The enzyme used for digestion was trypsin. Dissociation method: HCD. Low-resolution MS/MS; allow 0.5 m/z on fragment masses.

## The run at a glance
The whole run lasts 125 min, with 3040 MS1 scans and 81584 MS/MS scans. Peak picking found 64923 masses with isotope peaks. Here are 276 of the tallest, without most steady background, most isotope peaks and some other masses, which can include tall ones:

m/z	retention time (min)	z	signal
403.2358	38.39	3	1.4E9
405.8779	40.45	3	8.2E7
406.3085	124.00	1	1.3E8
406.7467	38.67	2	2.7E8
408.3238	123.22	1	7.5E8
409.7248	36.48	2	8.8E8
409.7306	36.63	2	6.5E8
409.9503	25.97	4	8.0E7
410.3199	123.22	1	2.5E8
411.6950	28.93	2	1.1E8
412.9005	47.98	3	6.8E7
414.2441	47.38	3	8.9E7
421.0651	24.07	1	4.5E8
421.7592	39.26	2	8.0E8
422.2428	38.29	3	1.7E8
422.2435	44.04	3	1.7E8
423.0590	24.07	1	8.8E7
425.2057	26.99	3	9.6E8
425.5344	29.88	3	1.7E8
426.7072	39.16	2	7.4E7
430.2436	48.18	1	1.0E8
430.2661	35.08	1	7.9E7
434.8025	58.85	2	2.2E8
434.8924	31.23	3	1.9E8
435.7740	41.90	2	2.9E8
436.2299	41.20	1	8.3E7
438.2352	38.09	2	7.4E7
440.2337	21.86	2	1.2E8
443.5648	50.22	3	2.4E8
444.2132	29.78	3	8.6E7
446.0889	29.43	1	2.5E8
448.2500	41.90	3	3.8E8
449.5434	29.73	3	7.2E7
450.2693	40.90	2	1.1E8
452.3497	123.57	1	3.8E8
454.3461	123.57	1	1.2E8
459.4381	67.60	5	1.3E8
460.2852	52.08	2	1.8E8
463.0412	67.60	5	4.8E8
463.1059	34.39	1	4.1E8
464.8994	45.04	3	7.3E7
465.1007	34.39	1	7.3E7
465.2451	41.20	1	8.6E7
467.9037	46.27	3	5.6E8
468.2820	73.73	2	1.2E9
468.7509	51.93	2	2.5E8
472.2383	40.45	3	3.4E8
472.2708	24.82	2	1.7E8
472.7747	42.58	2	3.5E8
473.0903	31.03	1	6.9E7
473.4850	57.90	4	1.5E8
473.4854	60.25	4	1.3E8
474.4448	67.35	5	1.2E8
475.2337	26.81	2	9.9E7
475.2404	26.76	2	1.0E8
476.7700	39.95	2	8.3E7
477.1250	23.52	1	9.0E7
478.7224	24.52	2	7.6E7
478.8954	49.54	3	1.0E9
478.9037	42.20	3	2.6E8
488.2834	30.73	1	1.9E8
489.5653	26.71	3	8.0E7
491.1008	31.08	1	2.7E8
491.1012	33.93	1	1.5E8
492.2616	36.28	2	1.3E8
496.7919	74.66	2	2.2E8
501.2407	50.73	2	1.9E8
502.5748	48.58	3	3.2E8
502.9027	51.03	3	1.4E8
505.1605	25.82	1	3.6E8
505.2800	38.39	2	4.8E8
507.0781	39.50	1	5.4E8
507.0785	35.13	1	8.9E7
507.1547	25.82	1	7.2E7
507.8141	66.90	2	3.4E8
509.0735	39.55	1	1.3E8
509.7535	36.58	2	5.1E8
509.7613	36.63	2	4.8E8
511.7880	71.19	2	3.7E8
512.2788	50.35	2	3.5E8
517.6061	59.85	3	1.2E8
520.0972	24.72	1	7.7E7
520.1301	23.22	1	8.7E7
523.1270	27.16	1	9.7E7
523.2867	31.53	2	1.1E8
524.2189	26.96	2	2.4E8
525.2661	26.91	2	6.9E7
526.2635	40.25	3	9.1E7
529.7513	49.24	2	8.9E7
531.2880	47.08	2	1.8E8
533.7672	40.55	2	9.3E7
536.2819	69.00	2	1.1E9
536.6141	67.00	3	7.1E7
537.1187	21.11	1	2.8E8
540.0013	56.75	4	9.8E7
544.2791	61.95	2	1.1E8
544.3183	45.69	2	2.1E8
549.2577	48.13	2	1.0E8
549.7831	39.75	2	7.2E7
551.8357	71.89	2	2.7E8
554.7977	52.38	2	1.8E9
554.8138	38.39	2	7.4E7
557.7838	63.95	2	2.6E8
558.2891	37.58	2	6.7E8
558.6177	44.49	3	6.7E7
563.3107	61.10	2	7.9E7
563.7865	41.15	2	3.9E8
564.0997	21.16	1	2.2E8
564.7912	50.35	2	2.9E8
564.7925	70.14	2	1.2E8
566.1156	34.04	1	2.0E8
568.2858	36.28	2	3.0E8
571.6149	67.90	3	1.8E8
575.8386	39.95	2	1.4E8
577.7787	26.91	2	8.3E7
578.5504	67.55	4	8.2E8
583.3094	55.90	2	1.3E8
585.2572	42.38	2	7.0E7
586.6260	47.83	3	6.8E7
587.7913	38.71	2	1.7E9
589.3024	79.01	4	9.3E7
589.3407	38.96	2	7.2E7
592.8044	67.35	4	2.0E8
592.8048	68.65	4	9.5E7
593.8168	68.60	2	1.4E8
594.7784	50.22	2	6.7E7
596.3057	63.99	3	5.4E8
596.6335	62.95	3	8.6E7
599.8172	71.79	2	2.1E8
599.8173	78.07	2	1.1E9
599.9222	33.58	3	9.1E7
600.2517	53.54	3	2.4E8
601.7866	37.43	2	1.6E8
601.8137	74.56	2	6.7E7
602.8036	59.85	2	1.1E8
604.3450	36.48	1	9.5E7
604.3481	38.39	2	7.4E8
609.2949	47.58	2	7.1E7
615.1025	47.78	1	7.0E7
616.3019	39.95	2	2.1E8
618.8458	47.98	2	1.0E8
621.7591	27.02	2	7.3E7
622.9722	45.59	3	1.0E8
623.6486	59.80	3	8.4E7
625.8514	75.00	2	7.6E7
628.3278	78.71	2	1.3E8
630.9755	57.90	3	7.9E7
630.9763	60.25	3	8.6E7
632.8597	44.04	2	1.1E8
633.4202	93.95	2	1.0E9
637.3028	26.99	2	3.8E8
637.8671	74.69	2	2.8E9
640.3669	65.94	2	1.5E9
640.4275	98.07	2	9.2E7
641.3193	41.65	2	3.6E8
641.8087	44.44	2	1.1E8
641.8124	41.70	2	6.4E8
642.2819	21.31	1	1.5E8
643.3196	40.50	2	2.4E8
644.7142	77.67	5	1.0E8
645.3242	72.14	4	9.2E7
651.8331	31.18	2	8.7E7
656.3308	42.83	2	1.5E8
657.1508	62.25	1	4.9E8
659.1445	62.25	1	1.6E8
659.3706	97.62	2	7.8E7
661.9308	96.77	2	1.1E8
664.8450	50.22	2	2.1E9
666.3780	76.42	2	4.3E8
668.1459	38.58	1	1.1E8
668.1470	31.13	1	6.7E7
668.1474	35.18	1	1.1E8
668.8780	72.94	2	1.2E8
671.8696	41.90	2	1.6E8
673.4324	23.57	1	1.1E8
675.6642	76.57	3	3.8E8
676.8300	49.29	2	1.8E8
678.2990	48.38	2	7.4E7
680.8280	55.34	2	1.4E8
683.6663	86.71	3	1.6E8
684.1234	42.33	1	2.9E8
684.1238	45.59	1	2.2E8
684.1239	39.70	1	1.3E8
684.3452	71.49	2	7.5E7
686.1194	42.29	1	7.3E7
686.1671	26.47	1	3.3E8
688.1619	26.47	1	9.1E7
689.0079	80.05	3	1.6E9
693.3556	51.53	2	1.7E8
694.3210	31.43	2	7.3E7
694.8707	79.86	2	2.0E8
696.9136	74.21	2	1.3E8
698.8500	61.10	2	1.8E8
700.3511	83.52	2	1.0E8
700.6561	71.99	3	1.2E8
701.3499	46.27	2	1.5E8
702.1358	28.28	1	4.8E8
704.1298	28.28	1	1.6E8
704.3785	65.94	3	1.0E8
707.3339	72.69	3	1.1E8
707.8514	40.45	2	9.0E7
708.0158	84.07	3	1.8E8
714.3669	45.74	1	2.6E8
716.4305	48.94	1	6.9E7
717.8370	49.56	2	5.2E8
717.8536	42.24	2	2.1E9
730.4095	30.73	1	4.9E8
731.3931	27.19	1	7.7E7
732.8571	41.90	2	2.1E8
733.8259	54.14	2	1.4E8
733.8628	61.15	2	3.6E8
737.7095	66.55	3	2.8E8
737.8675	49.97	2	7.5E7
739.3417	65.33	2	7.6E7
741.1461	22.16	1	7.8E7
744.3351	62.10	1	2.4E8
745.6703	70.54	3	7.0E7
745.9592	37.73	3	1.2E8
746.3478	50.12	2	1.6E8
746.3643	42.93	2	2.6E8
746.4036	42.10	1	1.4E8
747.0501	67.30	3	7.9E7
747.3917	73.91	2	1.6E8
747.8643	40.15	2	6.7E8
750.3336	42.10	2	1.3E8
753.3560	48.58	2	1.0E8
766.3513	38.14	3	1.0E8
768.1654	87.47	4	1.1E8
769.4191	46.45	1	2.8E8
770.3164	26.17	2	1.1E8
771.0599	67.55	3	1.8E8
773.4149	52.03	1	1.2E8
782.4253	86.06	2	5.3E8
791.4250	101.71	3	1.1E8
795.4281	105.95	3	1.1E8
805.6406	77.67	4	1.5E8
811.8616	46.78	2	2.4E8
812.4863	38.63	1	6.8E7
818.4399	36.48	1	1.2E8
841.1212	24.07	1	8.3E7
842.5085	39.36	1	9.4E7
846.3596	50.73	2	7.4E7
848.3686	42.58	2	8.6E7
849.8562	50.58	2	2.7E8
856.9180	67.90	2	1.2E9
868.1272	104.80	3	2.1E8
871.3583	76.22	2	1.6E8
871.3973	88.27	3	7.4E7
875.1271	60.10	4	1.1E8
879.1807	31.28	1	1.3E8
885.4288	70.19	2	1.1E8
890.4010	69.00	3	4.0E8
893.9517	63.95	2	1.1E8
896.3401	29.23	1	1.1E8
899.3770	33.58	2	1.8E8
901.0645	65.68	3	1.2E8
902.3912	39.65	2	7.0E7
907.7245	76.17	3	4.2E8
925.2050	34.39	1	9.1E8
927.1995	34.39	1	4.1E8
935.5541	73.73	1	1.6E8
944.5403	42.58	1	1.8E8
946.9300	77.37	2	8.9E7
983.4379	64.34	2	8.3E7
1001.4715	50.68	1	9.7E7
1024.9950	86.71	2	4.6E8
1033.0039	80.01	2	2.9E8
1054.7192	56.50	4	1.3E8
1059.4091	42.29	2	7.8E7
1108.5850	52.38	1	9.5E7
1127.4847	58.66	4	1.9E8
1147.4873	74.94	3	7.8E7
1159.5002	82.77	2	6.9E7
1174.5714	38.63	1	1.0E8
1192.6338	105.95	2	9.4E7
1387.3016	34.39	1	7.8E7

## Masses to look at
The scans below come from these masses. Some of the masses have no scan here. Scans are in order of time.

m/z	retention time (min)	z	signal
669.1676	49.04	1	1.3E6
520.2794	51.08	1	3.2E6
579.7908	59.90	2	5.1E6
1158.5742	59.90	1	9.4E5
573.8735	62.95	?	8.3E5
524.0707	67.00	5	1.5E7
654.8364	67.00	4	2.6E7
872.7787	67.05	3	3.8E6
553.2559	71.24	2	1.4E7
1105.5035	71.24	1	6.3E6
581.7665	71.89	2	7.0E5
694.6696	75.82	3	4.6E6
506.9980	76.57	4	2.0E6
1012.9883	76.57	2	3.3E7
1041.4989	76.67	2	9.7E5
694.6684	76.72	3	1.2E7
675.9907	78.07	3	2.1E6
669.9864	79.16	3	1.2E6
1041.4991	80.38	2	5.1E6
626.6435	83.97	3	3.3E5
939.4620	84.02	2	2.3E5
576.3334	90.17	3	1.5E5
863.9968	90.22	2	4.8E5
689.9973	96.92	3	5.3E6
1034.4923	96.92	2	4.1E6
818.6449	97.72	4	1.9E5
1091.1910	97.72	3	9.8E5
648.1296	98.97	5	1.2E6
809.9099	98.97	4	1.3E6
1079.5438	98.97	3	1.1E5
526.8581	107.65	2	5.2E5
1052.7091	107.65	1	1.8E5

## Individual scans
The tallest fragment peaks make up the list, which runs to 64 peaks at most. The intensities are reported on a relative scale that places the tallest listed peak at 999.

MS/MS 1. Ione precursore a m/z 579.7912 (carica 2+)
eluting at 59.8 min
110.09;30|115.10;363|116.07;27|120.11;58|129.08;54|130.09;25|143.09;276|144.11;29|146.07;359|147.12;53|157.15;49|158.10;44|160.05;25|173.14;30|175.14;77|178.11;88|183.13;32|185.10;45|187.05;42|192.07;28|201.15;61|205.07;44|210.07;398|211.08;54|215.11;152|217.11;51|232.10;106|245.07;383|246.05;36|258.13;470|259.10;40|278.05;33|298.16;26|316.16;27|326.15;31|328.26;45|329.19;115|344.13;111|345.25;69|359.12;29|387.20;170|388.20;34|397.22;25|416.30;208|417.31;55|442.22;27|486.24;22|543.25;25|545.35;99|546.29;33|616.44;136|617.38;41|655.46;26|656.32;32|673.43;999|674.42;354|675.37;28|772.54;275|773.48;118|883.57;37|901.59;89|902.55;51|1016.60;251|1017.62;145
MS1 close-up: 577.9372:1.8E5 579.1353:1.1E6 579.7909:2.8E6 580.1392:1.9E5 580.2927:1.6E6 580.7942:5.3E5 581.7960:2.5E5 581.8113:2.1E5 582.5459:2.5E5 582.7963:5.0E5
Sequences that fit:
#1 GEAEVGAEALGR	very high, 99%
Fragment annotation: 157.15 y(1)-18 | 175.14 y(1) | 187.05 b(2) | 215.11 y(2)-17 | 232.10 y(2) | 258.13 b(3) | 345.25 y(3) | 359.12 a(4) | 387.20 b(4) | 388.20 b(4)+i | 416.30 y(4) | 417.31 y(4)+i | 486.24 b(5) | 543.25 b(6) | 545.35 y(5) | 546.29 y(5)+i | 616.44 y(6) | 617.38 y(6)+i | 655.46 y(7)-18 | 656.32 y(7)-17 | 673.43 y(7) | 674.42 y(7)+i | 772.54 y(8) | 773.48 y(8)+i | 883.57 y(9)-18 | 901.59 y(9) | 902.55 y(9)+i

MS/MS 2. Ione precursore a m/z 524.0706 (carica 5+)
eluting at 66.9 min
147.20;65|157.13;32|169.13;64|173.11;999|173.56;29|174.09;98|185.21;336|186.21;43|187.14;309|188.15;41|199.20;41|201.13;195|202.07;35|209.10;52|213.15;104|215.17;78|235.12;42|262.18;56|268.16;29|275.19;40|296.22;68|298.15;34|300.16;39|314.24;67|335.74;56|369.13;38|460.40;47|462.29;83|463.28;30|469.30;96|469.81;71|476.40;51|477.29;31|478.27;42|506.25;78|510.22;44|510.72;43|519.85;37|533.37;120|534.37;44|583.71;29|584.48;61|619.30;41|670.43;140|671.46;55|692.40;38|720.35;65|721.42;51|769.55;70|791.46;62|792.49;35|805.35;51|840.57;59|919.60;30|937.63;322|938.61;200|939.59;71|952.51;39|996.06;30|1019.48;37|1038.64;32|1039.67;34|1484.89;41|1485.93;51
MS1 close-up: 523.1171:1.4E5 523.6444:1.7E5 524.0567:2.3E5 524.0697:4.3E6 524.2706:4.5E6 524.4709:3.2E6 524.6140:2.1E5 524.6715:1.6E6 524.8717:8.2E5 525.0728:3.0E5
Sequences that fit:
#1 SLLVTLAC[Carbamidomethyl]HHPSDFTPAVHASLDK	very high, 99%
Fragment annotation: 147.20 y(1) | 173.11 a(2) | 201.13 b(2) | 262.18 y(2) | 296.22 b(3)-18 | 314.24 b(3) | 335.74 y(6)^2 | 462.29 y(4) | 463.28 y(4)+i | 469.30 y(9)^2 | 533.37 y(5) | 534.37 y(5)+i | 670.43 y(6) | 671.46 y(6)+i | 769.55 y(7) | 919.60 y(9)-18 | 937.63 y(9) | 938.61 y(9)+i | 1038.64 y(10) | 1484.89 y(14)

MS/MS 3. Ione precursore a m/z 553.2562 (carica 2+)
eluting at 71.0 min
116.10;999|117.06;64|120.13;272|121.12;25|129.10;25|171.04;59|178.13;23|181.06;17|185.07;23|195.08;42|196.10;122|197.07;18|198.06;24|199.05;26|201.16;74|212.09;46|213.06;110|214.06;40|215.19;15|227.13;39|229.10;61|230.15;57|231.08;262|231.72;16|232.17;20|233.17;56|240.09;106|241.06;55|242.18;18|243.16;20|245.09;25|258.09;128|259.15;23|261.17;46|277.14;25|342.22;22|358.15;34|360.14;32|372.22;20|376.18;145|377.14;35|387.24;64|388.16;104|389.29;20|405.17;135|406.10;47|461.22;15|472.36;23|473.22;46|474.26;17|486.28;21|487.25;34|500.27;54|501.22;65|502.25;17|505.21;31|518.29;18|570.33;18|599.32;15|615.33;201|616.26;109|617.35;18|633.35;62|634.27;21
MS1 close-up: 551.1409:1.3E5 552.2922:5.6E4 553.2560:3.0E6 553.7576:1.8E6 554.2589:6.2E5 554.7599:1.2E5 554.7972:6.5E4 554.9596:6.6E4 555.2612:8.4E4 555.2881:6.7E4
Sequences that fit:
#1 QEFLDIEDP	very high, 99%
Fragment annotation: 116.10 y(1) | 120.13 Imm-F | 213.06 y(2)-18 | 231.08 y(2) | 240.09 b(2)-18 | 258.09 b(2) | 360.14 y(3) | 387.24 b(3)-18 | 388.16 b(3)-17 | 389.29 b(3)-17+i | 405.17 b(3) | 406.10 b(3)+i | 473.22 y(4) | 474.26 y(4)+i | 500.27 b(4)-18 | 501.22 b(4)-17 | 502.25 b(4)-17+i | 518.29 b(4) | 615.33 b(5)-18 | 633.35 b(5) | 634.27 b(5)+i

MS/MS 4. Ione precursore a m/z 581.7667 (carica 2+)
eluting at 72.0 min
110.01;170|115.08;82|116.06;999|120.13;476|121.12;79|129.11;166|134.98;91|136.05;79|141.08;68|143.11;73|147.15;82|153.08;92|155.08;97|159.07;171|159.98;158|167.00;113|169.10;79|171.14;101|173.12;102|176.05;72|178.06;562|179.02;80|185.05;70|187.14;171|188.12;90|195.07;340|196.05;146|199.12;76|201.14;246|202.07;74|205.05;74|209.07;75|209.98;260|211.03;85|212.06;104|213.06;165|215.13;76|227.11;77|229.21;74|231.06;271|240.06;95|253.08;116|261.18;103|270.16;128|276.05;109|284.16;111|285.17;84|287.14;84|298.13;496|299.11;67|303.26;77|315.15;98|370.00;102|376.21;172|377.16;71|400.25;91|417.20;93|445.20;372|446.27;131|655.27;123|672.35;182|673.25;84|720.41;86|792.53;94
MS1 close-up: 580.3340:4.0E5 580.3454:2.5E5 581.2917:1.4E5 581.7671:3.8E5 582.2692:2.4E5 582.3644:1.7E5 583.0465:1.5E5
Sequences that fit: no confident match

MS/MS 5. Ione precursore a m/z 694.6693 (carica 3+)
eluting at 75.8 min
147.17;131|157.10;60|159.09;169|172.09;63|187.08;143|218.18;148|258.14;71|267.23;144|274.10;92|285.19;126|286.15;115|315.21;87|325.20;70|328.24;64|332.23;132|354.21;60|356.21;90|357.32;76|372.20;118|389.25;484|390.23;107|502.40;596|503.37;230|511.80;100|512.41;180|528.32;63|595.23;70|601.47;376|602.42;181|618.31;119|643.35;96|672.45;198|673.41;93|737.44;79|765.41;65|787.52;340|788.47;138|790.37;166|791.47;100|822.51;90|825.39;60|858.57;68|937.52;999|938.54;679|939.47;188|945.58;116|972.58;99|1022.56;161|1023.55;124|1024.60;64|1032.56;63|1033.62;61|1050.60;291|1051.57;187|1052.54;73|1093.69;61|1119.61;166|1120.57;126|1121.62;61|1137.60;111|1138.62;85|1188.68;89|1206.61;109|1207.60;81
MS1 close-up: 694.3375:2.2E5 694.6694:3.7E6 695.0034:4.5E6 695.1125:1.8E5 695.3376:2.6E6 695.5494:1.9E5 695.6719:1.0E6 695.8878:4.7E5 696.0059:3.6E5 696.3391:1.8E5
Sequences that fit:
#1 [Carbamidomethyl]-FFEHFGDLSSADAVLGNAK	low, 45%
#2 FFEH[Carbamidomethyl]FGDLSSADAVLGNAK	very low, 20%
#3 FFE[Carbamidomethyl]HFGDLSSADAVLGNAK	very low, 5%
Fragment annotation for the first candidate: 147.17 y(1) | 218.18 y(2) | 315.21 y(3)-17 | 332.23 y(3) | 389.25 y(4) | 390.23 y(4)+i | 502.40 y(5) | 503.37 y(5)+i | 601.47 y(6) | 602.42 y(6)+i | 618.31 b(4) | 672.45 y(7) | 673.41 y(7)+i | 737.44 a(5) | 765.41 b(5) | 787.52 y(8) | 788.47 y(8)+i | 822.51 b(6) | 858.57 y(9) | 937.52 b(7) | 938.54 b(7)+i | 945.58 y(10) | 1022.56 a(8) | 1050.60 b(8) | 1051.57 b(8)+i | 1137.60 b(9) | 1138.62 b(9)+i | 1206.61 b(10)-18 | 1207.60 b(10)-18+i

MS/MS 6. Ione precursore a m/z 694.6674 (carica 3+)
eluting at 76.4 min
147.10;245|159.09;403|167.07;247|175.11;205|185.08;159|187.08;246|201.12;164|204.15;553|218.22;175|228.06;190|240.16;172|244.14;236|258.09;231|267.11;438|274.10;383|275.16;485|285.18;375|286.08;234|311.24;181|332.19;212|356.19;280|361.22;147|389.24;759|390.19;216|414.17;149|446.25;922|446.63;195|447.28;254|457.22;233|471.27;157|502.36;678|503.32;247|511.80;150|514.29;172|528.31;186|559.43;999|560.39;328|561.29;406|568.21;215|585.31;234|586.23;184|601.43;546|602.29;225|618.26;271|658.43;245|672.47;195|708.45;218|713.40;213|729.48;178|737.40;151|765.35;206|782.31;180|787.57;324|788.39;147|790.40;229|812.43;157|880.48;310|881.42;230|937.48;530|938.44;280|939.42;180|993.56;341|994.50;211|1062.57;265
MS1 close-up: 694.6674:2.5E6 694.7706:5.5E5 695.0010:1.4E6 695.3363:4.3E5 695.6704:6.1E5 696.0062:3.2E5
Sequences that fit:
#1 [Carbamidomethyl]-FFEHFGDLSSADAVLGNAK	low, 45%
#2 FFEH[Carbamidomethyl]FGDLSSADAVLGNAK	very low, 10%
#3 FFEHFGD[Carbamidomethyl]LSSADAVLGNAK	very low, 10%
Fragment annotation for the first candidate: 147.10 y(1) | 218.22 y(2) | 332.19 y(3) | 389.24 y(4) | 390.19 y(4)+i | 502.36 y(5) | 503.32 y(5)+i | 601.43 y(6) | 602.29 y(6)+i | 618.26 b(4) | 672.47 y(7) | 737.40 a(5) | 765.35 b(5) | 787.57 y(8) | 788.39 y(8)+i | 937.48 b(7) | 938.44 b(7)+i

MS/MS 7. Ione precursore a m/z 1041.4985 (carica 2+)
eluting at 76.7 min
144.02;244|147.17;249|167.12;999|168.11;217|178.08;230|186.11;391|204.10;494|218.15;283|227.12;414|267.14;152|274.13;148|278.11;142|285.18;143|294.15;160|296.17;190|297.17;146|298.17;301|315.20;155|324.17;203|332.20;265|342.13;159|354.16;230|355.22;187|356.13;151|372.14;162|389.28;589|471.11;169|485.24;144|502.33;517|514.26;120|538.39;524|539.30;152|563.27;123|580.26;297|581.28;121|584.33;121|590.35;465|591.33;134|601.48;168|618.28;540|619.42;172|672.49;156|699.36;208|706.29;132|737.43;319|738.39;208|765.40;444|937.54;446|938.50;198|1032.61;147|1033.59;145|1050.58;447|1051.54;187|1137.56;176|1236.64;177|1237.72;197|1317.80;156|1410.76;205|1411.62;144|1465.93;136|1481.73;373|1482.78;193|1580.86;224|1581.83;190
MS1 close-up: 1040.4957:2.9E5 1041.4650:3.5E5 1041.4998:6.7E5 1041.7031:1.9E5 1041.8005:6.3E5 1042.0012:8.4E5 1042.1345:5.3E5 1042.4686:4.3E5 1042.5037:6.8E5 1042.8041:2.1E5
Sequences that fit:
#1 FFEH[Carbamidomethyl]FGDLSSADAVLGNAK	low, 45%
#2 FFE[Carbamidomethyl]HFGDLSSADAVLGNAK	very low, 15%
#3 [Carbamidomethyl]-FFEHFGDLSSADAVLGNAK	very low, 15%
Fragment annotation for the first candidate: 147.17 y(1) | 218.15 y(2) | 267.14 a(2) | 315.20 y(3)-17 | 332.20 y(3) | 389.28 y(4) | 485.24 y(5)-17 | 502.33 y(5) | 584.33 y(6)-17 | 590.35 a(4) | 601.48 y(6) | 618.28 b(4) | 619.42 b(4)+i | 672.49 y(7) | 737.43 a(5) | 765.40 b(5) | 937.54 b(7) | 938.50 b(7)+i | 1050.58 b(8) | 1051.54 b(8)+i | 1137.56 b(9) | 1317.80 y(14) | 1410.76 b(12) | 1411.62 b(12)+i | 1481.73 b(13) | 1482.78 b(13)+i | 1580.86 b(14) | 1581.83 b(14)+i

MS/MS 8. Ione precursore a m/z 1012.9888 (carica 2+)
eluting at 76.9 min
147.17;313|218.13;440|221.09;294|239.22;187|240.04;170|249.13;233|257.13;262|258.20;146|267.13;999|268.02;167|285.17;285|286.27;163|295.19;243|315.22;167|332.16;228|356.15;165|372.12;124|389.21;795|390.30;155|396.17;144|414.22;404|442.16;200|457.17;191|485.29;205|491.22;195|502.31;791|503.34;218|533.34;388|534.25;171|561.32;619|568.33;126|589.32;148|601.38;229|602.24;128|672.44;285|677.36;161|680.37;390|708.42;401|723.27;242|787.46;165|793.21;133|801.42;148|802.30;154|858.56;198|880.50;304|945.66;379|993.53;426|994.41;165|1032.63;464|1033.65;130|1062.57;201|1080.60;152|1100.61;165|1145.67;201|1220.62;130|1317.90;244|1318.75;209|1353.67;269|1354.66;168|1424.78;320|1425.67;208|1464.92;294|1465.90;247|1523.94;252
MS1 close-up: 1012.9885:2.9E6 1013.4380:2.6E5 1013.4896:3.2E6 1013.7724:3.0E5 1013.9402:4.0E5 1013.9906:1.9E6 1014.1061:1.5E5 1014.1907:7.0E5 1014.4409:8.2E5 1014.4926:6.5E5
Sequences that fit:
#1 FFEHFGDLSSADAVLGNAK	very high, 99%
Fragment annotation: 147.17 y(1) | 218.13 y(2) | 267.13 a(2) | 295.19 b(2) | 315.22 y(3)-17 | 332.16 y(3) | 389.21 y(4) | 390.30 y(4)+i | 396.17 a(3) | 485.29 y(5)-17 | 502.31 y(5) | 503.34 y(5)+i | 533.34 a(4) | 561.32 b(4) | 601.38 y(6) | 672.44 y(7) | 680.37 a(5) | 708.42 b(5) | 787.46 y(8) | 801.42 y(16)^2 | 858.56 y(9) | 880.50 b(7) | 945.66 y(10) | 993.53 b(8) | 994.41 b(8)+i | 1032.63 y(11) | 1033.65 y(11)+i | 1062.57 b(9)-18 | 1080.60 b(9) | 1145.67 y(12) | 1220.62 b(11)-18 | 1317.90 y(14) | 1318.75 y(14)+i | 1353.67 b(12) | 1354.66 b(12)+i | 1424.78 b(13) | 1425.67 b(13)+i | 1464.92 y(15) | 1465.90 y(15)+i | 1523.94 b(14)

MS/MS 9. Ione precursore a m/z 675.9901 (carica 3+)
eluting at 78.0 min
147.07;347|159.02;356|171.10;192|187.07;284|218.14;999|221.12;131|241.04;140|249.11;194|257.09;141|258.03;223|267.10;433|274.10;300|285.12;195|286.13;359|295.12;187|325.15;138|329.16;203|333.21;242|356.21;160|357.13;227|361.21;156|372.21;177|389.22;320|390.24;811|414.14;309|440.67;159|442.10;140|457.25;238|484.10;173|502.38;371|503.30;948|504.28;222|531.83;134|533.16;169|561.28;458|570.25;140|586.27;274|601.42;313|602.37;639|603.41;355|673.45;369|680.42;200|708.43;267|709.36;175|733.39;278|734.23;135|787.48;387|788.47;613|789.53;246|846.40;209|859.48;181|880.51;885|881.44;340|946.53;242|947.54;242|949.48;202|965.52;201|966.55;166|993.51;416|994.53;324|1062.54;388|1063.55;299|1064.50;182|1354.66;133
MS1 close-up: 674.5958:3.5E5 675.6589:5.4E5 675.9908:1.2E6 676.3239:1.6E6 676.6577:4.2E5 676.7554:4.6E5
Against scan 8, this peptide measures about 0.99 Da heavier. Shared peaks include scan 8's b(2), b(4), b(5), b(7), b(8), y(1) and y(2).
Sequences that fit:
#1 FFEHFGDLSSADAVLGN[Deamidated]AK	very high, 98%
Fragment annotation: 147.07 y(1) | 218.14 y(2) | 267.10 a(2) | 295.12 b(2) | 333.21 y(3) | 372.21 y(4)-18 | 390.24 y(4) | 440.67 b(7)^2 | 503.30 y(5) | 504.28 y(5)+i | 531.83 b(9)-18^2 | 561.28 b(4) | 602.37 y(6) | 673.45 y(7) | 708.43 b(5) | 733.39 y(15)^2 | 788.47 y(8) | 789.53 y(8)+i | 859.48 y(9) | 880.51 b(7) | 881.44 b(7)+i | 946.53 y(10) | 965.52 a(8) | 993.51 b(8) | 994.53 b(8)+i | 1062.54 b(9)-18 | 1063.55 b(9)-18+i

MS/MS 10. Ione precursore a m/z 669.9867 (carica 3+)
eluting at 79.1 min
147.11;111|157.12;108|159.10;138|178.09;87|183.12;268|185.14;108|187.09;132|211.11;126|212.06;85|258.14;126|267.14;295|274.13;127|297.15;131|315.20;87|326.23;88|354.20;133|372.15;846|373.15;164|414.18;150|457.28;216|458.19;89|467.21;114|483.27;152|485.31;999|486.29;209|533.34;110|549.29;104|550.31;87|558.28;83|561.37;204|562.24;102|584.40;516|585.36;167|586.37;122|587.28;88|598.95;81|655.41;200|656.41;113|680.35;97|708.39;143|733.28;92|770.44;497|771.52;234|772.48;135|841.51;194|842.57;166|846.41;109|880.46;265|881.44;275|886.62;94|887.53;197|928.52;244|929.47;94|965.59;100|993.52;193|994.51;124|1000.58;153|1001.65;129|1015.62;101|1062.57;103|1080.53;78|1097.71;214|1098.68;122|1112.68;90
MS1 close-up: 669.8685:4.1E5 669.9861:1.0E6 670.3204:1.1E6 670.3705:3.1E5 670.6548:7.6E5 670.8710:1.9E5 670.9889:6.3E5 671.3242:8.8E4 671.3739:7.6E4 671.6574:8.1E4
Relative to scan 8, this peptide measures about 17.02 Da lighter. Recurring here: scan 8's b(4), b(5), b(7), b(8), b(9) and y(1). Moved by the same mass: that scan's y(3) to 315.20, y(4) to 372.15, y(5) to 485.31, y(6) to 584.40, y(7) to 655.41.
Sequences that fit:
#1 FFEHFGDLSSADAVLGN[Ammonia-loss]AK	moderate, 70%
Fragment annotation: 147.11 y(1) | 267.14 a(2) | 315.20 y(3) | 354.20 y(4)-18 | 372.15 y(4) | 373.15 y(4)+i | 485.31 y(5) | 486.29 y(5)+i | 533.34 a(4) | 561.37 b(4) | 562.24 b(4)+i | 584.40 y(6) | 585.36 y(6)+i | 655.41 y(7) | 656.41 y(7)+i | 680.35 a(5) | 708.39 b(5) | 770.44 y(8) | 771.52 y(8)+i | 841.51 y(9) | 880.46 b(7) | 928.52 y(10) | 929.47 y(10)+i | 993.52 b(8) | 994.51 b(8)+i | 1015.62 y(11) | 1062.57 b(9)-18 | 1080.53 b(9)

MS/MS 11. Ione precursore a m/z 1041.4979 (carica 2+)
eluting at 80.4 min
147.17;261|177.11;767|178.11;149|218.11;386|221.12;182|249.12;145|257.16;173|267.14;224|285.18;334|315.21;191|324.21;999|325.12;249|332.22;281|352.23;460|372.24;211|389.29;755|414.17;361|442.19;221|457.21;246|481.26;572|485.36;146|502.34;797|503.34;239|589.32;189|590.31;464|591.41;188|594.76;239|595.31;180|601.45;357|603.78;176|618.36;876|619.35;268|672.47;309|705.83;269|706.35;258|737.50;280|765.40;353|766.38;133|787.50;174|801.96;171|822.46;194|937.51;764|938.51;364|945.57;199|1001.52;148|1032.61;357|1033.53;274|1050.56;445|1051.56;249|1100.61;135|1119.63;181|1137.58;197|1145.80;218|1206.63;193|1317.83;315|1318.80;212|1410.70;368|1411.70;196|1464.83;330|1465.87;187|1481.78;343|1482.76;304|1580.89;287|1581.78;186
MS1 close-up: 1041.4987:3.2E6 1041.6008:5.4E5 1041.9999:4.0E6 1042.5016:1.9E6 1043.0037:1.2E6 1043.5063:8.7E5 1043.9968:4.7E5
Relative to scan 8, the neutral mass is about 57.02 Da heavier. Shared peaks include scan 8's y(5), y(6), y(7), y(8), y(10), y(12), y(14) and y(15). Moved by the same mass: that scan's b(2) to 352.23, b(4) to 618.36, b(5) to 765.40, b(7) to 937.51, b(8) to 1050.56.
Sequences that fit:
#1 [Carbamidomethyl]-FFEHFGDLSSADAVLGNAK	moderate, 70%
Fragment annotation: 147.17 y(1) | 177.11 a(1) | 218.11 y(2) | 315.21 y(3)-17 | 324.21 a(2) | 332.22 y(3) | 352.23 b(2) | 372.24 y(4)-17 | 389.29 y(4) | 481.26 b(3) | 485.36 y(5)-17 | 502.34 y(5) | 503.34 y(5)+i | 590.31 a(4) | 601.45 y(6) | 618.36 b(4) | 619.35 b(4)+i | 672.47 y(7) | 737.50 a(5) | 765.40 b(5) | 766.38 b(5)+i | 787.50 y(8) | 822.46 b(6) | 937.51 b(7) | 938.51 b(7)+i | 945.57 y(10) | 1050.56 b(8) | 1051.56 b(8)+i | 1119.63 b(9)-18 | 1137.58 b(9) | 1145.80 y(12) | 1206.63 b(10)-18 | 1317.83 y(14) | 1318.80 y(14)+i | 1410.70 b(12) | 1411.70 b(12)+i | 1464.83 y(15) | 1465.87 y(15)+i | 1481.78 b(13) | 1482.76 b(13)+i | 1580.89 b(14) | 1581.78 b(14)+i

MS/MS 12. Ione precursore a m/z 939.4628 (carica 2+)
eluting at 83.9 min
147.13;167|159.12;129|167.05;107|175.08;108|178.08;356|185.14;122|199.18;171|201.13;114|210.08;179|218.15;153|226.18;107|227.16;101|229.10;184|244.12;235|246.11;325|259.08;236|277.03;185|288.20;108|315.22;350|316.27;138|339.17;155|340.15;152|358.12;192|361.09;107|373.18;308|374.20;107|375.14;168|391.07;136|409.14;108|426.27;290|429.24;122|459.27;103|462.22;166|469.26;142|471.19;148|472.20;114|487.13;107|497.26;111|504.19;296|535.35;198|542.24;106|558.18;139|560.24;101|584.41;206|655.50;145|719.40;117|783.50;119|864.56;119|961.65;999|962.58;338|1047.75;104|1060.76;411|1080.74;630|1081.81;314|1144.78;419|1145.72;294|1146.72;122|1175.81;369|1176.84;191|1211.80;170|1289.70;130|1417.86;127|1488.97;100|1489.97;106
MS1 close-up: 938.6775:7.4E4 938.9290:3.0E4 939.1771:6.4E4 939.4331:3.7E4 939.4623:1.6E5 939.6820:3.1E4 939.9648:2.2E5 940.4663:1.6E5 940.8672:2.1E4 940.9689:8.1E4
Sequences that fit:
#1 MNEEVMPSIQALGM[Oxidation]LAK	very high, 99%
Fragment annotation: 147.13 y(1) | 201.13 y(2)-17 | 218.15 y(2) or a(2) | 229.10 b(2)-17 | 246.11 b(2) | 358.12 b(3)-17 | 375.14 b(3) | 487.13 b(4)-17 | 504.19 b(4) | 535.35 y(5) | 719.40 y(7) | 1047.75 y(10) | 1144.78 y(11) | 1145.72 y(11)+i

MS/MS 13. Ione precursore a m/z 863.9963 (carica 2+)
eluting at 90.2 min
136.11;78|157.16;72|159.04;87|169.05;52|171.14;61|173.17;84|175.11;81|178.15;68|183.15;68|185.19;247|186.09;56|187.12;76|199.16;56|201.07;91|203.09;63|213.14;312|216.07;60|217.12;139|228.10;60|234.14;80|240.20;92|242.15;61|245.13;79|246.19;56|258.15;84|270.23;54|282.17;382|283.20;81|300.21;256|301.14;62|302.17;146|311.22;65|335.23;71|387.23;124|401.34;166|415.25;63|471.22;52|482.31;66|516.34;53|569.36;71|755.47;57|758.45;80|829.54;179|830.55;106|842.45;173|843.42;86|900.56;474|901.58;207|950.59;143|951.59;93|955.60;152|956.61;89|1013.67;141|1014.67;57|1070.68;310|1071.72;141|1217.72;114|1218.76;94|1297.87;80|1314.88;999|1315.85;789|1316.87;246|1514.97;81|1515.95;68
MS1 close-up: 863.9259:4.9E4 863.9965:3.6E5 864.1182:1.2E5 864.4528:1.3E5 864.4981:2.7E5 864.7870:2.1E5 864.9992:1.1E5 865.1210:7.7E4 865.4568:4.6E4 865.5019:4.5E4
Sequences that fit:
#1 LVSLPFGIAANQDLIR	very high, 99%
Fragment annotation: 157.16 y(1)-18 | 175.11 y(1) | 185.19 a(2) | 213.14 b(2) | 270.23 y(2)-18 | 282.17 b(3)-18 | 300.21 b(3) | 401.34 y(3) | 482.31 a(5) | 516.34 y(4) | 758.45 y(6) | 829.54 y(7) | 830.55 y(7)+i | 900.56 y(8) | 901.58 y(8)+i | 1013.67 y(9) | 1014.67 y(9)+i | 1070.68 y(10) | 1071.72 y(10)+i | 1217.72 y(11) | 1218.76 y(11)+i | 1297.87 y(12)-17 | 1314.88 y(12) | 1315.85 y(12)+i | 1514.97 y(14) | 1515.95 y(14)+i

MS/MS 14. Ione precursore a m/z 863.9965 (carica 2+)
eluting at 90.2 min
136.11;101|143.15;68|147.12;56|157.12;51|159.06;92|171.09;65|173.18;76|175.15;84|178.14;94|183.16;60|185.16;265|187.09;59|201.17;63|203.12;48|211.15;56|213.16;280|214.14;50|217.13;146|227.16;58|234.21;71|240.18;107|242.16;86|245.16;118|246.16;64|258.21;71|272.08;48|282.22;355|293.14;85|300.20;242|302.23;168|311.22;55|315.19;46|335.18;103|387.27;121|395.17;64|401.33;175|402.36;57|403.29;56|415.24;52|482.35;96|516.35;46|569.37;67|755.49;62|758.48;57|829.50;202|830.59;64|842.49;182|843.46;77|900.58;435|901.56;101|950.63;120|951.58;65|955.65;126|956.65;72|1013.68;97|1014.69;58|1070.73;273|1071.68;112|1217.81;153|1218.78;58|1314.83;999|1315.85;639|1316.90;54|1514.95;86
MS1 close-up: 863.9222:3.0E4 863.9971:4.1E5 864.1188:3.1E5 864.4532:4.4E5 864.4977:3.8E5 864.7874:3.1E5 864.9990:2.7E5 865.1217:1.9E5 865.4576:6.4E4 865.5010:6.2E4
The same precursor as scan 13 and at about the same time. Shared peaks include scan 13's y(6), y(7), y(8), y(9), y(10), y(11), y(12) and y(14).
Sequences that fit:
#1 LVSLPFGIAANQDLIR	very high, 99%
Fragment annotation: 157.12 y(1)-18 | 175.15 y(1) | 185.16 a(2) | 213.16 b(2) | 282.22 b(3)-18 | 300.20 b(3) | 401.33 y(3) | 402.36 y(3)+i | 482.35 a(5) | 516.35 y(4) | 758.48 y(6) | 829.50 y(7) | 830.59 y(7)+i | 900.58 y(8) | 901.56 y(8)+i | 1013.68 y(9) | 1014.69 y(9)+i | 1070.73 y(10) | 1071.68 y(10)+i | 1217.81 y(11) | 1218.78 y(11)+i | 1314.83 y(12) | 1315.85 y(12)+i | 1514.95 y(14)

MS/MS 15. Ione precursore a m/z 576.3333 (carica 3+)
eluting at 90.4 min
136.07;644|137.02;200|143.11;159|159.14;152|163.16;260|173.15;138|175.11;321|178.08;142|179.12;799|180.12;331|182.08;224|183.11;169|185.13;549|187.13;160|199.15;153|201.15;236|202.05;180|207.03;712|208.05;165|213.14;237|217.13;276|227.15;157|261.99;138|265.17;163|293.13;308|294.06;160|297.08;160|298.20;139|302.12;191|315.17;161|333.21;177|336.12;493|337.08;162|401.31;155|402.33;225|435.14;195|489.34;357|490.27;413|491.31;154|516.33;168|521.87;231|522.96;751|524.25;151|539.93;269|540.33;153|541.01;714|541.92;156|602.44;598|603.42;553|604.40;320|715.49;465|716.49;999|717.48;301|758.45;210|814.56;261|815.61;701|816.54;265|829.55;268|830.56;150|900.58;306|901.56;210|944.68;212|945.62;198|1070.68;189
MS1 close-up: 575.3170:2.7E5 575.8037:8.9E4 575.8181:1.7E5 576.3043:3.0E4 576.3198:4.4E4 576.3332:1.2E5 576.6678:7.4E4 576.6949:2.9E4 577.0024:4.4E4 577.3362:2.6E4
The same neutral mass as scan 13, in a different charge state and at about the same time. Recurring here: scan 13's b(2), y(1), y(3), y(4), y(6), y(7), y(8) and y(10).
Sequences that fit:
#1 LVSLPFGIAANQDLIR	high, 90%
Fragment annotation: 175.11 y(1) | 185.13 a(2) | 213.14 b(2) | 401.31 y(3) | 516.33 y(4) | 758.45 y(6) | 829.55 y(7) | 830.56 y(7)+i | 900.58 y(8) | 901.56 y(8)+i | 1070.68 y(10)

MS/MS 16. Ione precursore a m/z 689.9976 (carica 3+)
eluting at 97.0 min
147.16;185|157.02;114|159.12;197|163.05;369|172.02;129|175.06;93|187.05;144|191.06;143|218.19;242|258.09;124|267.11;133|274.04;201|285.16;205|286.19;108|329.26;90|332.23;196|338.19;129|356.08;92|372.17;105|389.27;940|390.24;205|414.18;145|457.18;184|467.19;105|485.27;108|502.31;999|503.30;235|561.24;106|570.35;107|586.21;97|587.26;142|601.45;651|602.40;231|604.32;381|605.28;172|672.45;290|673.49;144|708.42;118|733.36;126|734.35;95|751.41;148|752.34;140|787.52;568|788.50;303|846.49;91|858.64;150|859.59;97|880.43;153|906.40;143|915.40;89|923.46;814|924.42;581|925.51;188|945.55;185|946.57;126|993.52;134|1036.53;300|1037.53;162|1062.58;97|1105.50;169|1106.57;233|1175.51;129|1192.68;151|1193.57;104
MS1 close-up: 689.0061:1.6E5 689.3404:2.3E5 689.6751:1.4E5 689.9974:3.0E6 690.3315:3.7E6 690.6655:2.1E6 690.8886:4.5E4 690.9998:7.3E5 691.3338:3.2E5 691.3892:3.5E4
Against scan 8, this peptide measures about 43.01 Da heavier. The peaks in common include that scan's y(3), y(4), y(5), y(6), y(7), y(8), y(9) and y(10). Moved by the same mass: scan 8's b(2) to 338.19, b(4) to 604.32, b(5) to 751.41, b(7) to 923.46, b(8) to 1036.53.
Sequences that fit:
#1 [Carbamyl]-FFEHFGDLSSADAVLGNAK	high, 85%
Fragment annotation: 147.16 y(1) | 163.05 a(1) | 191.06 b(1) | 218.19 y(2) | 332.23 y(3) | 338.19 b(2) | 389.27 y(4) | 390.24 y(4)+i | 467.19 b(3) | 502.31 y(5) | 503.30 y(5)+i | 601.45 y(6) | 602.40 y(6)+i | 604.32 b(4) | 605.28 b(4)+i | 672.45 y(7) | 673.49 y(7)+i | 733.36 b(5)-18 or y(15)^2 | 751.41 b(5) | 787.52 y(8) | 788.50 y(8)+i | 858.64 y(9) | 859.59 y(9)+i | 923.46 b(7) | 924.42 b(7)+i | 945.55 y(10) | 946.57 y(10)+i | 1036.53 b(8) | 1037.53 b(8)+i | 1105.50 b(9)-18

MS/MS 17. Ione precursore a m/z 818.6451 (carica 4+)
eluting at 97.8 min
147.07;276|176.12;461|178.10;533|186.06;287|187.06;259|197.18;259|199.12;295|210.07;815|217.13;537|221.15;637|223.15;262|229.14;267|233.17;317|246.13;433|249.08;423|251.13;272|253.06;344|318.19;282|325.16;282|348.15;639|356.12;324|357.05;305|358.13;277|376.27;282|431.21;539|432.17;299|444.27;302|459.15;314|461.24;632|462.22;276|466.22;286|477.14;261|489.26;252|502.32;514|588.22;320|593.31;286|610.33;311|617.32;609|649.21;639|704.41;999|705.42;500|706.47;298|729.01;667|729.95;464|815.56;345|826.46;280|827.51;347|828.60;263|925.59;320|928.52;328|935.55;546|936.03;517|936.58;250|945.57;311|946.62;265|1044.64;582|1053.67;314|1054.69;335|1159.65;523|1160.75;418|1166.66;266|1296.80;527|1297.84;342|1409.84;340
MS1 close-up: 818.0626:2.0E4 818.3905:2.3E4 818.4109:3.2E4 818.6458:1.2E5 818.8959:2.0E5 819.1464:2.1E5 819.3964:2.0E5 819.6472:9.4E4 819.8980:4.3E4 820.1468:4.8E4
Sequences that fit:
#1 FTSASYQEGGNFISEMIIHDVQLSDAGQVK	high, 90%
Fragment annotation: 147.07 y(1) | 221.15 a(2) | 229.14 y(2)-17 | 246.13 y(2) | 249.08 b(2) | 318.19 b(3)-18 | 431.21 y(4) | 466.22 a(5) | 502.32 y(5) | 617.32 y(6) | 704.41 y(7) | 705.42 y(7)+i | 827.51 y(15)^2 | 935.55 y(17)^2 | 945.57 y(9) | 1044.64 y(10) | 1159.65 y(11) | 1160.75 y(11)+i | 1296.80 y(12) | 1297.84 y(12)+i | 1409.84 y(13)

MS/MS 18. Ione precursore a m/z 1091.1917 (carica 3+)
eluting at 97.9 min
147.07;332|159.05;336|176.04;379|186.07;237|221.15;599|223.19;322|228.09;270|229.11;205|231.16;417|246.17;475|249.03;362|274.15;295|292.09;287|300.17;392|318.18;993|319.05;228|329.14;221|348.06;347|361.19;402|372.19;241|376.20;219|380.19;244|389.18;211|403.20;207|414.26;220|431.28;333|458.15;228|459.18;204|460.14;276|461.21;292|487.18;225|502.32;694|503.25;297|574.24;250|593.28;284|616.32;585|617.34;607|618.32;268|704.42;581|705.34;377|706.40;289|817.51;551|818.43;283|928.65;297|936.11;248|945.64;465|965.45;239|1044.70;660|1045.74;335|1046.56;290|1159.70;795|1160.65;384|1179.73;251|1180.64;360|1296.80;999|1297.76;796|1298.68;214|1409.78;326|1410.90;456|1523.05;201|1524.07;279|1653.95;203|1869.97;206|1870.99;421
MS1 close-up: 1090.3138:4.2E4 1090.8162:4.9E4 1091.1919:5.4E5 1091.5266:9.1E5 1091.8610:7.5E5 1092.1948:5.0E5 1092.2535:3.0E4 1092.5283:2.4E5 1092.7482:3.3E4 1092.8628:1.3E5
Same neutral mass as scan 17, at another charge and at about the same time. The peaks in common include that scan's y(5), y(6), y(7), y(9), y(10), y(11), y(12) and y(13).
Sequences that fit:
#1 FTSASYQEGGNFISEMIIHDVQLSDAGQVK	very high, 99%
Fragment annotation: 147.07 y(1) | 221.15 a(2) | 228.09 y(2)-18 | 231.16 b(2)-18 | 246.17 y(2) | 249.03 b(2) | 318.18 b(3)-18 | 389.18 b(4)-18 | 414.26 y(4)-17 | 431.28 y(4) | 502.32 y(5) | 503.25 y(5)+i | 617.34 y(6) | 618.32 y(6)+i | 704.42 y(7) | 817.51 y(8) | 818.43 y(8)+i | 928.65 y(9)-17 | 945.64 y(9) | 1044.70 y(10) | 1045.74 y(10)+i | 1159.70 y(11) | 1160.65 y(11)+i | 1179.73 y(22)^2 | 1296.80 y(12) | 1297.76 y(12)+i | 1409.78 y(13) | 1523.05 y(14) | 1653.95 y(15) | 1869.97 y(17)

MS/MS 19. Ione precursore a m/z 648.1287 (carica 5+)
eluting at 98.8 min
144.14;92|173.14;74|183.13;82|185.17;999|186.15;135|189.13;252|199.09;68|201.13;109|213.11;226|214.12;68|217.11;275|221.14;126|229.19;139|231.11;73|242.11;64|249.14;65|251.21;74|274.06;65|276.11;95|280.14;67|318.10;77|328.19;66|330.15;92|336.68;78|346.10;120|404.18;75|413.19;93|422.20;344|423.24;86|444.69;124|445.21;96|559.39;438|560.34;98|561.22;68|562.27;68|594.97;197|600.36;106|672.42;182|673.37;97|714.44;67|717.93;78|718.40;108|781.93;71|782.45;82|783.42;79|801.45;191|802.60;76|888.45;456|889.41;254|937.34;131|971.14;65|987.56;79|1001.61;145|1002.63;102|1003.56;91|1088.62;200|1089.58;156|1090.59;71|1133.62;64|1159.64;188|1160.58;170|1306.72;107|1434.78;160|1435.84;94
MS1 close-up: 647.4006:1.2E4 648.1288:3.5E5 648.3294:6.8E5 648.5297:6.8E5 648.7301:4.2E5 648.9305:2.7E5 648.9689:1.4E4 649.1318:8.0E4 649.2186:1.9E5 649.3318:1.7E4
Sequences that fit:
#1 VLDTFSEGLKQLDDLKGAFASLSELHC[Carbamidomethyl]DK	very high, 99%
Fragment annotation: 185.17 a(2) | 213.11 b(2) | 280.14 y(4)^2 | 328.19 b(3) | 336.68 y(5)^2 | 404.18 y(3)-18 | 422.20 y(3) | 423.24 y(3)+i | 444.69 y(7)^2 | 559.39 y(4) | 560.34 y(4)+i | 672.42 y(5) | 673.37 y(5)+i | 717.93 y(13)^2 | 781.93 y(14)^2 | 801.45 y(6) | 802.60 y(6)+i | 888.45 y(7) | 889.41 y(7)+i | 1001.61 y(8) | 1002.63 y(8)+i | 1088.62 y(9) | 1089.58 y(9)+i | 1159.64 y(10) | 1160.58 y(10)+i | 1306.72 y(11) | 1434.78 y(13) | 1435.84 y(13)+i

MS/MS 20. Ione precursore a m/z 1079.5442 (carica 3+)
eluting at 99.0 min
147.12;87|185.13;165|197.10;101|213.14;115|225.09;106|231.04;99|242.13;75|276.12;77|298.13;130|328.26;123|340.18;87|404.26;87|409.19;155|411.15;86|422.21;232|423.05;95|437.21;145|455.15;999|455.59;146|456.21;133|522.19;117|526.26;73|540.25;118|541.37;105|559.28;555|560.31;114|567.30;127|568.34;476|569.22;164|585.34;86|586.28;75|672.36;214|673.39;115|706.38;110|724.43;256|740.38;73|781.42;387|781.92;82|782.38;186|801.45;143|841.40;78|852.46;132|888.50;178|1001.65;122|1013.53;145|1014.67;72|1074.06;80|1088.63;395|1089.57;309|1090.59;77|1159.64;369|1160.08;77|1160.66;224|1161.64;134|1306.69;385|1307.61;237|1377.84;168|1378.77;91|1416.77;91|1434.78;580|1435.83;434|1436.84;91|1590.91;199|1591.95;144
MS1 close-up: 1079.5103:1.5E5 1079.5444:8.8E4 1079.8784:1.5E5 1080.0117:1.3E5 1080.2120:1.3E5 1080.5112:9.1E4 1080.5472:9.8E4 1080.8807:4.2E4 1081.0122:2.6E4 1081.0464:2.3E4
The same neutral mass as scan 19, at another charge and at about the same time. Shared peaks include that scan's y(5), y(6), y(7), y(8), y(9), y(10), y(11) and y(13).
Sequences that fit:
#1 VLDTFSEGLKQLDDLKGAFASLSELHC[Carbamidomethyl]DK	very high, 99%
Fragment annotation: 147.12 y(1) | 213.14 b(2) | 328.26 b(3) | 404.26 y(3)-18 | 422.21 y(3) | 559.28 y(4) | 560.31 y(4)+i | 672.36 y(5) | 673.39 y(5)+i | 781.42 b(14)^2 | 801.45 y(6) | 888.50 y(7) | 1001.65 y(8) | 1074.06 y(19)^2 | 1088.63 y(9) | 1089.57 y(9)+i | 1159.64 y(10) | 1306.69 y(11) | 1307.61 y(11)+i | 1377.84 y(12) | 1378.77 y(12)+i | 1416.77 y(13)-18 | 1434.78 y(13) | 1435.83 y(13)+i

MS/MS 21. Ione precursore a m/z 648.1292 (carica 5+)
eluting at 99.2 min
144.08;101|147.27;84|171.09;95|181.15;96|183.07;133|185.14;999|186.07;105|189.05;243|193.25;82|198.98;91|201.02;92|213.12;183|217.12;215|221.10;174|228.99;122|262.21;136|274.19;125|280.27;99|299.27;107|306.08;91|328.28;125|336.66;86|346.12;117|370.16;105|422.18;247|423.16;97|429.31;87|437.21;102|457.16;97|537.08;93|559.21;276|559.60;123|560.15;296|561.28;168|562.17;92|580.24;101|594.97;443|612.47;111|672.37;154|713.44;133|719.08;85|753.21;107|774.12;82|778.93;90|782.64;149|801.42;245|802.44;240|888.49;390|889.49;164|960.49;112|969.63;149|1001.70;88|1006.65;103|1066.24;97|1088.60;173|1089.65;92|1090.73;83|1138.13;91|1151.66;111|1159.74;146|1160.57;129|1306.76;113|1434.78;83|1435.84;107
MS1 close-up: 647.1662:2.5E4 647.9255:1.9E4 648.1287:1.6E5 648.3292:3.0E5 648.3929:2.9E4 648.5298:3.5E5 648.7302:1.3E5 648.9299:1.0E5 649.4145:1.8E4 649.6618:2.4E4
Same neutral mass as scan 20, in a different charge state and at about the same time. The peaks in common include scan 20's y(4), y(5), y(6), y(7), y(9), y(10), y(11) and y(13).
Sequences that fit:
#1 VLDTFSEGLKQLDDLKGAFASLSELHC[Carbamidomethyl]DK	very high, 99%
Fragment annotation: 147.27 y(1) | 185.14 a(2) | 213.12 b(2) | 262.21 y(2) | 280.27 y(4)^2 | 328.28 b(3) | 422.18 y(3) | 423.16 y(3)+i | 429.31 b(4) | 559.21 y(4) | 559.60 y(15)^3 | 672.37 y(5) | 801.42 y(6) | 888.49 y(7) | 889.49 y(7)+i | 1066.24 b(20)-18^2 | 1088.60 y(9) | 1089.65 y(9)+i | 1138.13 y(20)^2 | 1159.74 y(10) | 1160.57 y(10)+i | 1306.76 y(11) | 1434.78 y(13)

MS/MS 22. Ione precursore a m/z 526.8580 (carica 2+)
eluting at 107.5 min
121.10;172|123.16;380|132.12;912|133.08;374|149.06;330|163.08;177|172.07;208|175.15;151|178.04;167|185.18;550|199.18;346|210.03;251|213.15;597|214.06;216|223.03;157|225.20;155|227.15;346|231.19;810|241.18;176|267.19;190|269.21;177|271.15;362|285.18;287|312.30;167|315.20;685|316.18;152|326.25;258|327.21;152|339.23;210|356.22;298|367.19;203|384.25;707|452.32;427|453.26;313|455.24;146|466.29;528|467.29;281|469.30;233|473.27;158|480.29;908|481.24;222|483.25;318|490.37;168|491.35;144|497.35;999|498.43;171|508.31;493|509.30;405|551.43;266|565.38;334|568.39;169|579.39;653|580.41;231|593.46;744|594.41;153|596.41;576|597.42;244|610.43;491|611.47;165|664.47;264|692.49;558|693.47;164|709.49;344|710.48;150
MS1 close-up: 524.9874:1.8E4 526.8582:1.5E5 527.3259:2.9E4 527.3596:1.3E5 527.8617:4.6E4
Sequences that fit:
#1 LLGNVLVIVL	high, 90%
#2 LLGNVIVIVL	very low, 10%
Fragment annotation for the first candidate: 132.12 y(1) | 199.18 a(2) | 213.15 y(2)-18 | 227.15 b(2) | 231.19 y(2) | 326.25 y(3)-18 | 497.35 b(5) | 498.43 b(5)+i | 610.43 b(6) | 611.47 b(6)+i | 709.49 b(7) | 710.48 b(7)+i

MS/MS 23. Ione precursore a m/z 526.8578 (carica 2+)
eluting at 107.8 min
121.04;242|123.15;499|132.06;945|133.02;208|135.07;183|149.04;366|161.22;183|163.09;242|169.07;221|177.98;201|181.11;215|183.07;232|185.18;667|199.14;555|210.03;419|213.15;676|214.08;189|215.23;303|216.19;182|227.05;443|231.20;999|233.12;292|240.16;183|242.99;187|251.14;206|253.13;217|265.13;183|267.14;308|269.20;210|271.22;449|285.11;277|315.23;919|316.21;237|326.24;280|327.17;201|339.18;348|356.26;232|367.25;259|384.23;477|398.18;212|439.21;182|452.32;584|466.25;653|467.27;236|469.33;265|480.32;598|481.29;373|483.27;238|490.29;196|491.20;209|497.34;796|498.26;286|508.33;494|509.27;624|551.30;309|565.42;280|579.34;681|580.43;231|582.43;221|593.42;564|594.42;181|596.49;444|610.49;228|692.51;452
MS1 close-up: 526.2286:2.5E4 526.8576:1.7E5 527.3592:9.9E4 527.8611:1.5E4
The same precursor as scan 22 and at about the same time. Recurring here: scan 22's b(2), b(5), b(6), y(1) and y(2).
Sequences that fit:
#1 LLGNVLVIVL	high, 90%
#2 LLGNVIVIVL	very low, 10%
Fragment annotation for the first candidate: 132.06 y(1) | 199.14 a(2) | 213.15 y(2)-18 | 227.05 b(2) | 231.20 y(2) | 326.24 y(3)-18 | 398.18 b(4) | 497.34 b(5) | 498.26 b(5)+i | 610.49 b(6)

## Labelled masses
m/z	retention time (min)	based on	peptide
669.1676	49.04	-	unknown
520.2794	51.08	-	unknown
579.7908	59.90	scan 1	GEAEVGAEALGR
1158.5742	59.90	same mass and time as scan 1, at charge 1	GEAEVGAEALGR
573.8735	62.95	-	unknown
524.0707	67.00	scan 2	SLLVTLAC[Carbamidomethyl]HHPSDFTPAVHASLDK
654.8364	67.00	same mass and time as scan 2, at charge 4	SLLVTLAC[Carbamidomethyl]HHPSDFTPAVHASLDK
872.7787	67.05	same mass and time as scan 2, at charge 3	SLLVTLAC[Carbamidomethyl]HHPSDFTPAVHASLDK
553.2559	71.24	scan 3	QEFLDIEDP
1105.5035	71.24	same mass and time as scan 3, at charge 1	QEFLDIEDP
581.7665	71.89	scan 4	unknown
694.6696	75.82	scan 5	[Carbamidomethyl]-FFEHFGDLSSADAVLGNAK (only a guess)
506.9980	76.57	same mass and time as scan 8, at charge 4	FFEHFGDLSSADAVLGNAK
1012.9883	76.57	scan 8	FFEHFGDLSSADAVLGNAK
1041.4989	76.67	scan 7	FFEH[Carbamidomethyl]FGDLSSADAVLGNAK (only a guess)
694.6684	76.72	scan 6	[Carbamidomethyl]-FFEHFGDLSSADAVLGNAK (only a guess)
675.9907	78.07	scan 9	FFEHFGDLSSADAVLGN[Deamidated]AK
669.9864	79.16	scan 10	FFEHFGDLSSADAVLGN[Ammonia-loss]AK (uncertain)
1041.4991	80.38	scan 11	[Carbamidomethyl]-FFEHFGDLSSADAVLGNAK (uncertain)
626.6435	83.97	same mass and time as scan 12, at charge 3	MNEEVMPSIQALGM[Oxidation]LAK
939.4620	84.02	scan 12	MNEEVMPSIQALGM[Oxidation]LAK
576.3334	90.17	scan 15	LVSLPFGIAANQDLIR
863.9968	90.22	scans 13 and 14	LVSLPFGIAANQDLIR
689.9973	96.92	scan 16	[Carbamyl]-FFEHFGDLSSADAVLGNAK
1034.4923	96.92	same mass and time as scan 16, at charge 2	[Carbamyl]-FFEHFGDLSSADAVLGNAK
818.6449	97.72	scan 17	FTSASYQEGGNFISEMIIHDVQLSDAGQVK
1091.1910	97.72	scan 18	FTSASYQEGGNFISEMIIHDVQLSDAGQVK
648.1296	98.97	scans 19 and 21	VLDTFSEGLKQLDDLKGAFASLSELHC[Carbamidomethyl]DK
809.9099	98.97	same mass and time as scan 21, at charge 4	VLDTFSEGLKQLDDLKGAFASLSELHC[Carbamidomethyl]DK
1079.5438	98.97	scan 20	VLDTFSEGLKQLDDLKGAFASLSELHC[Carbamidomethyl]DK
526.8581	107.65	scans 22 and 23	LLGNVLVIVL
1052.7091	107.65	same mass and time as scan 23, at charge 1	LLGNVLVIVL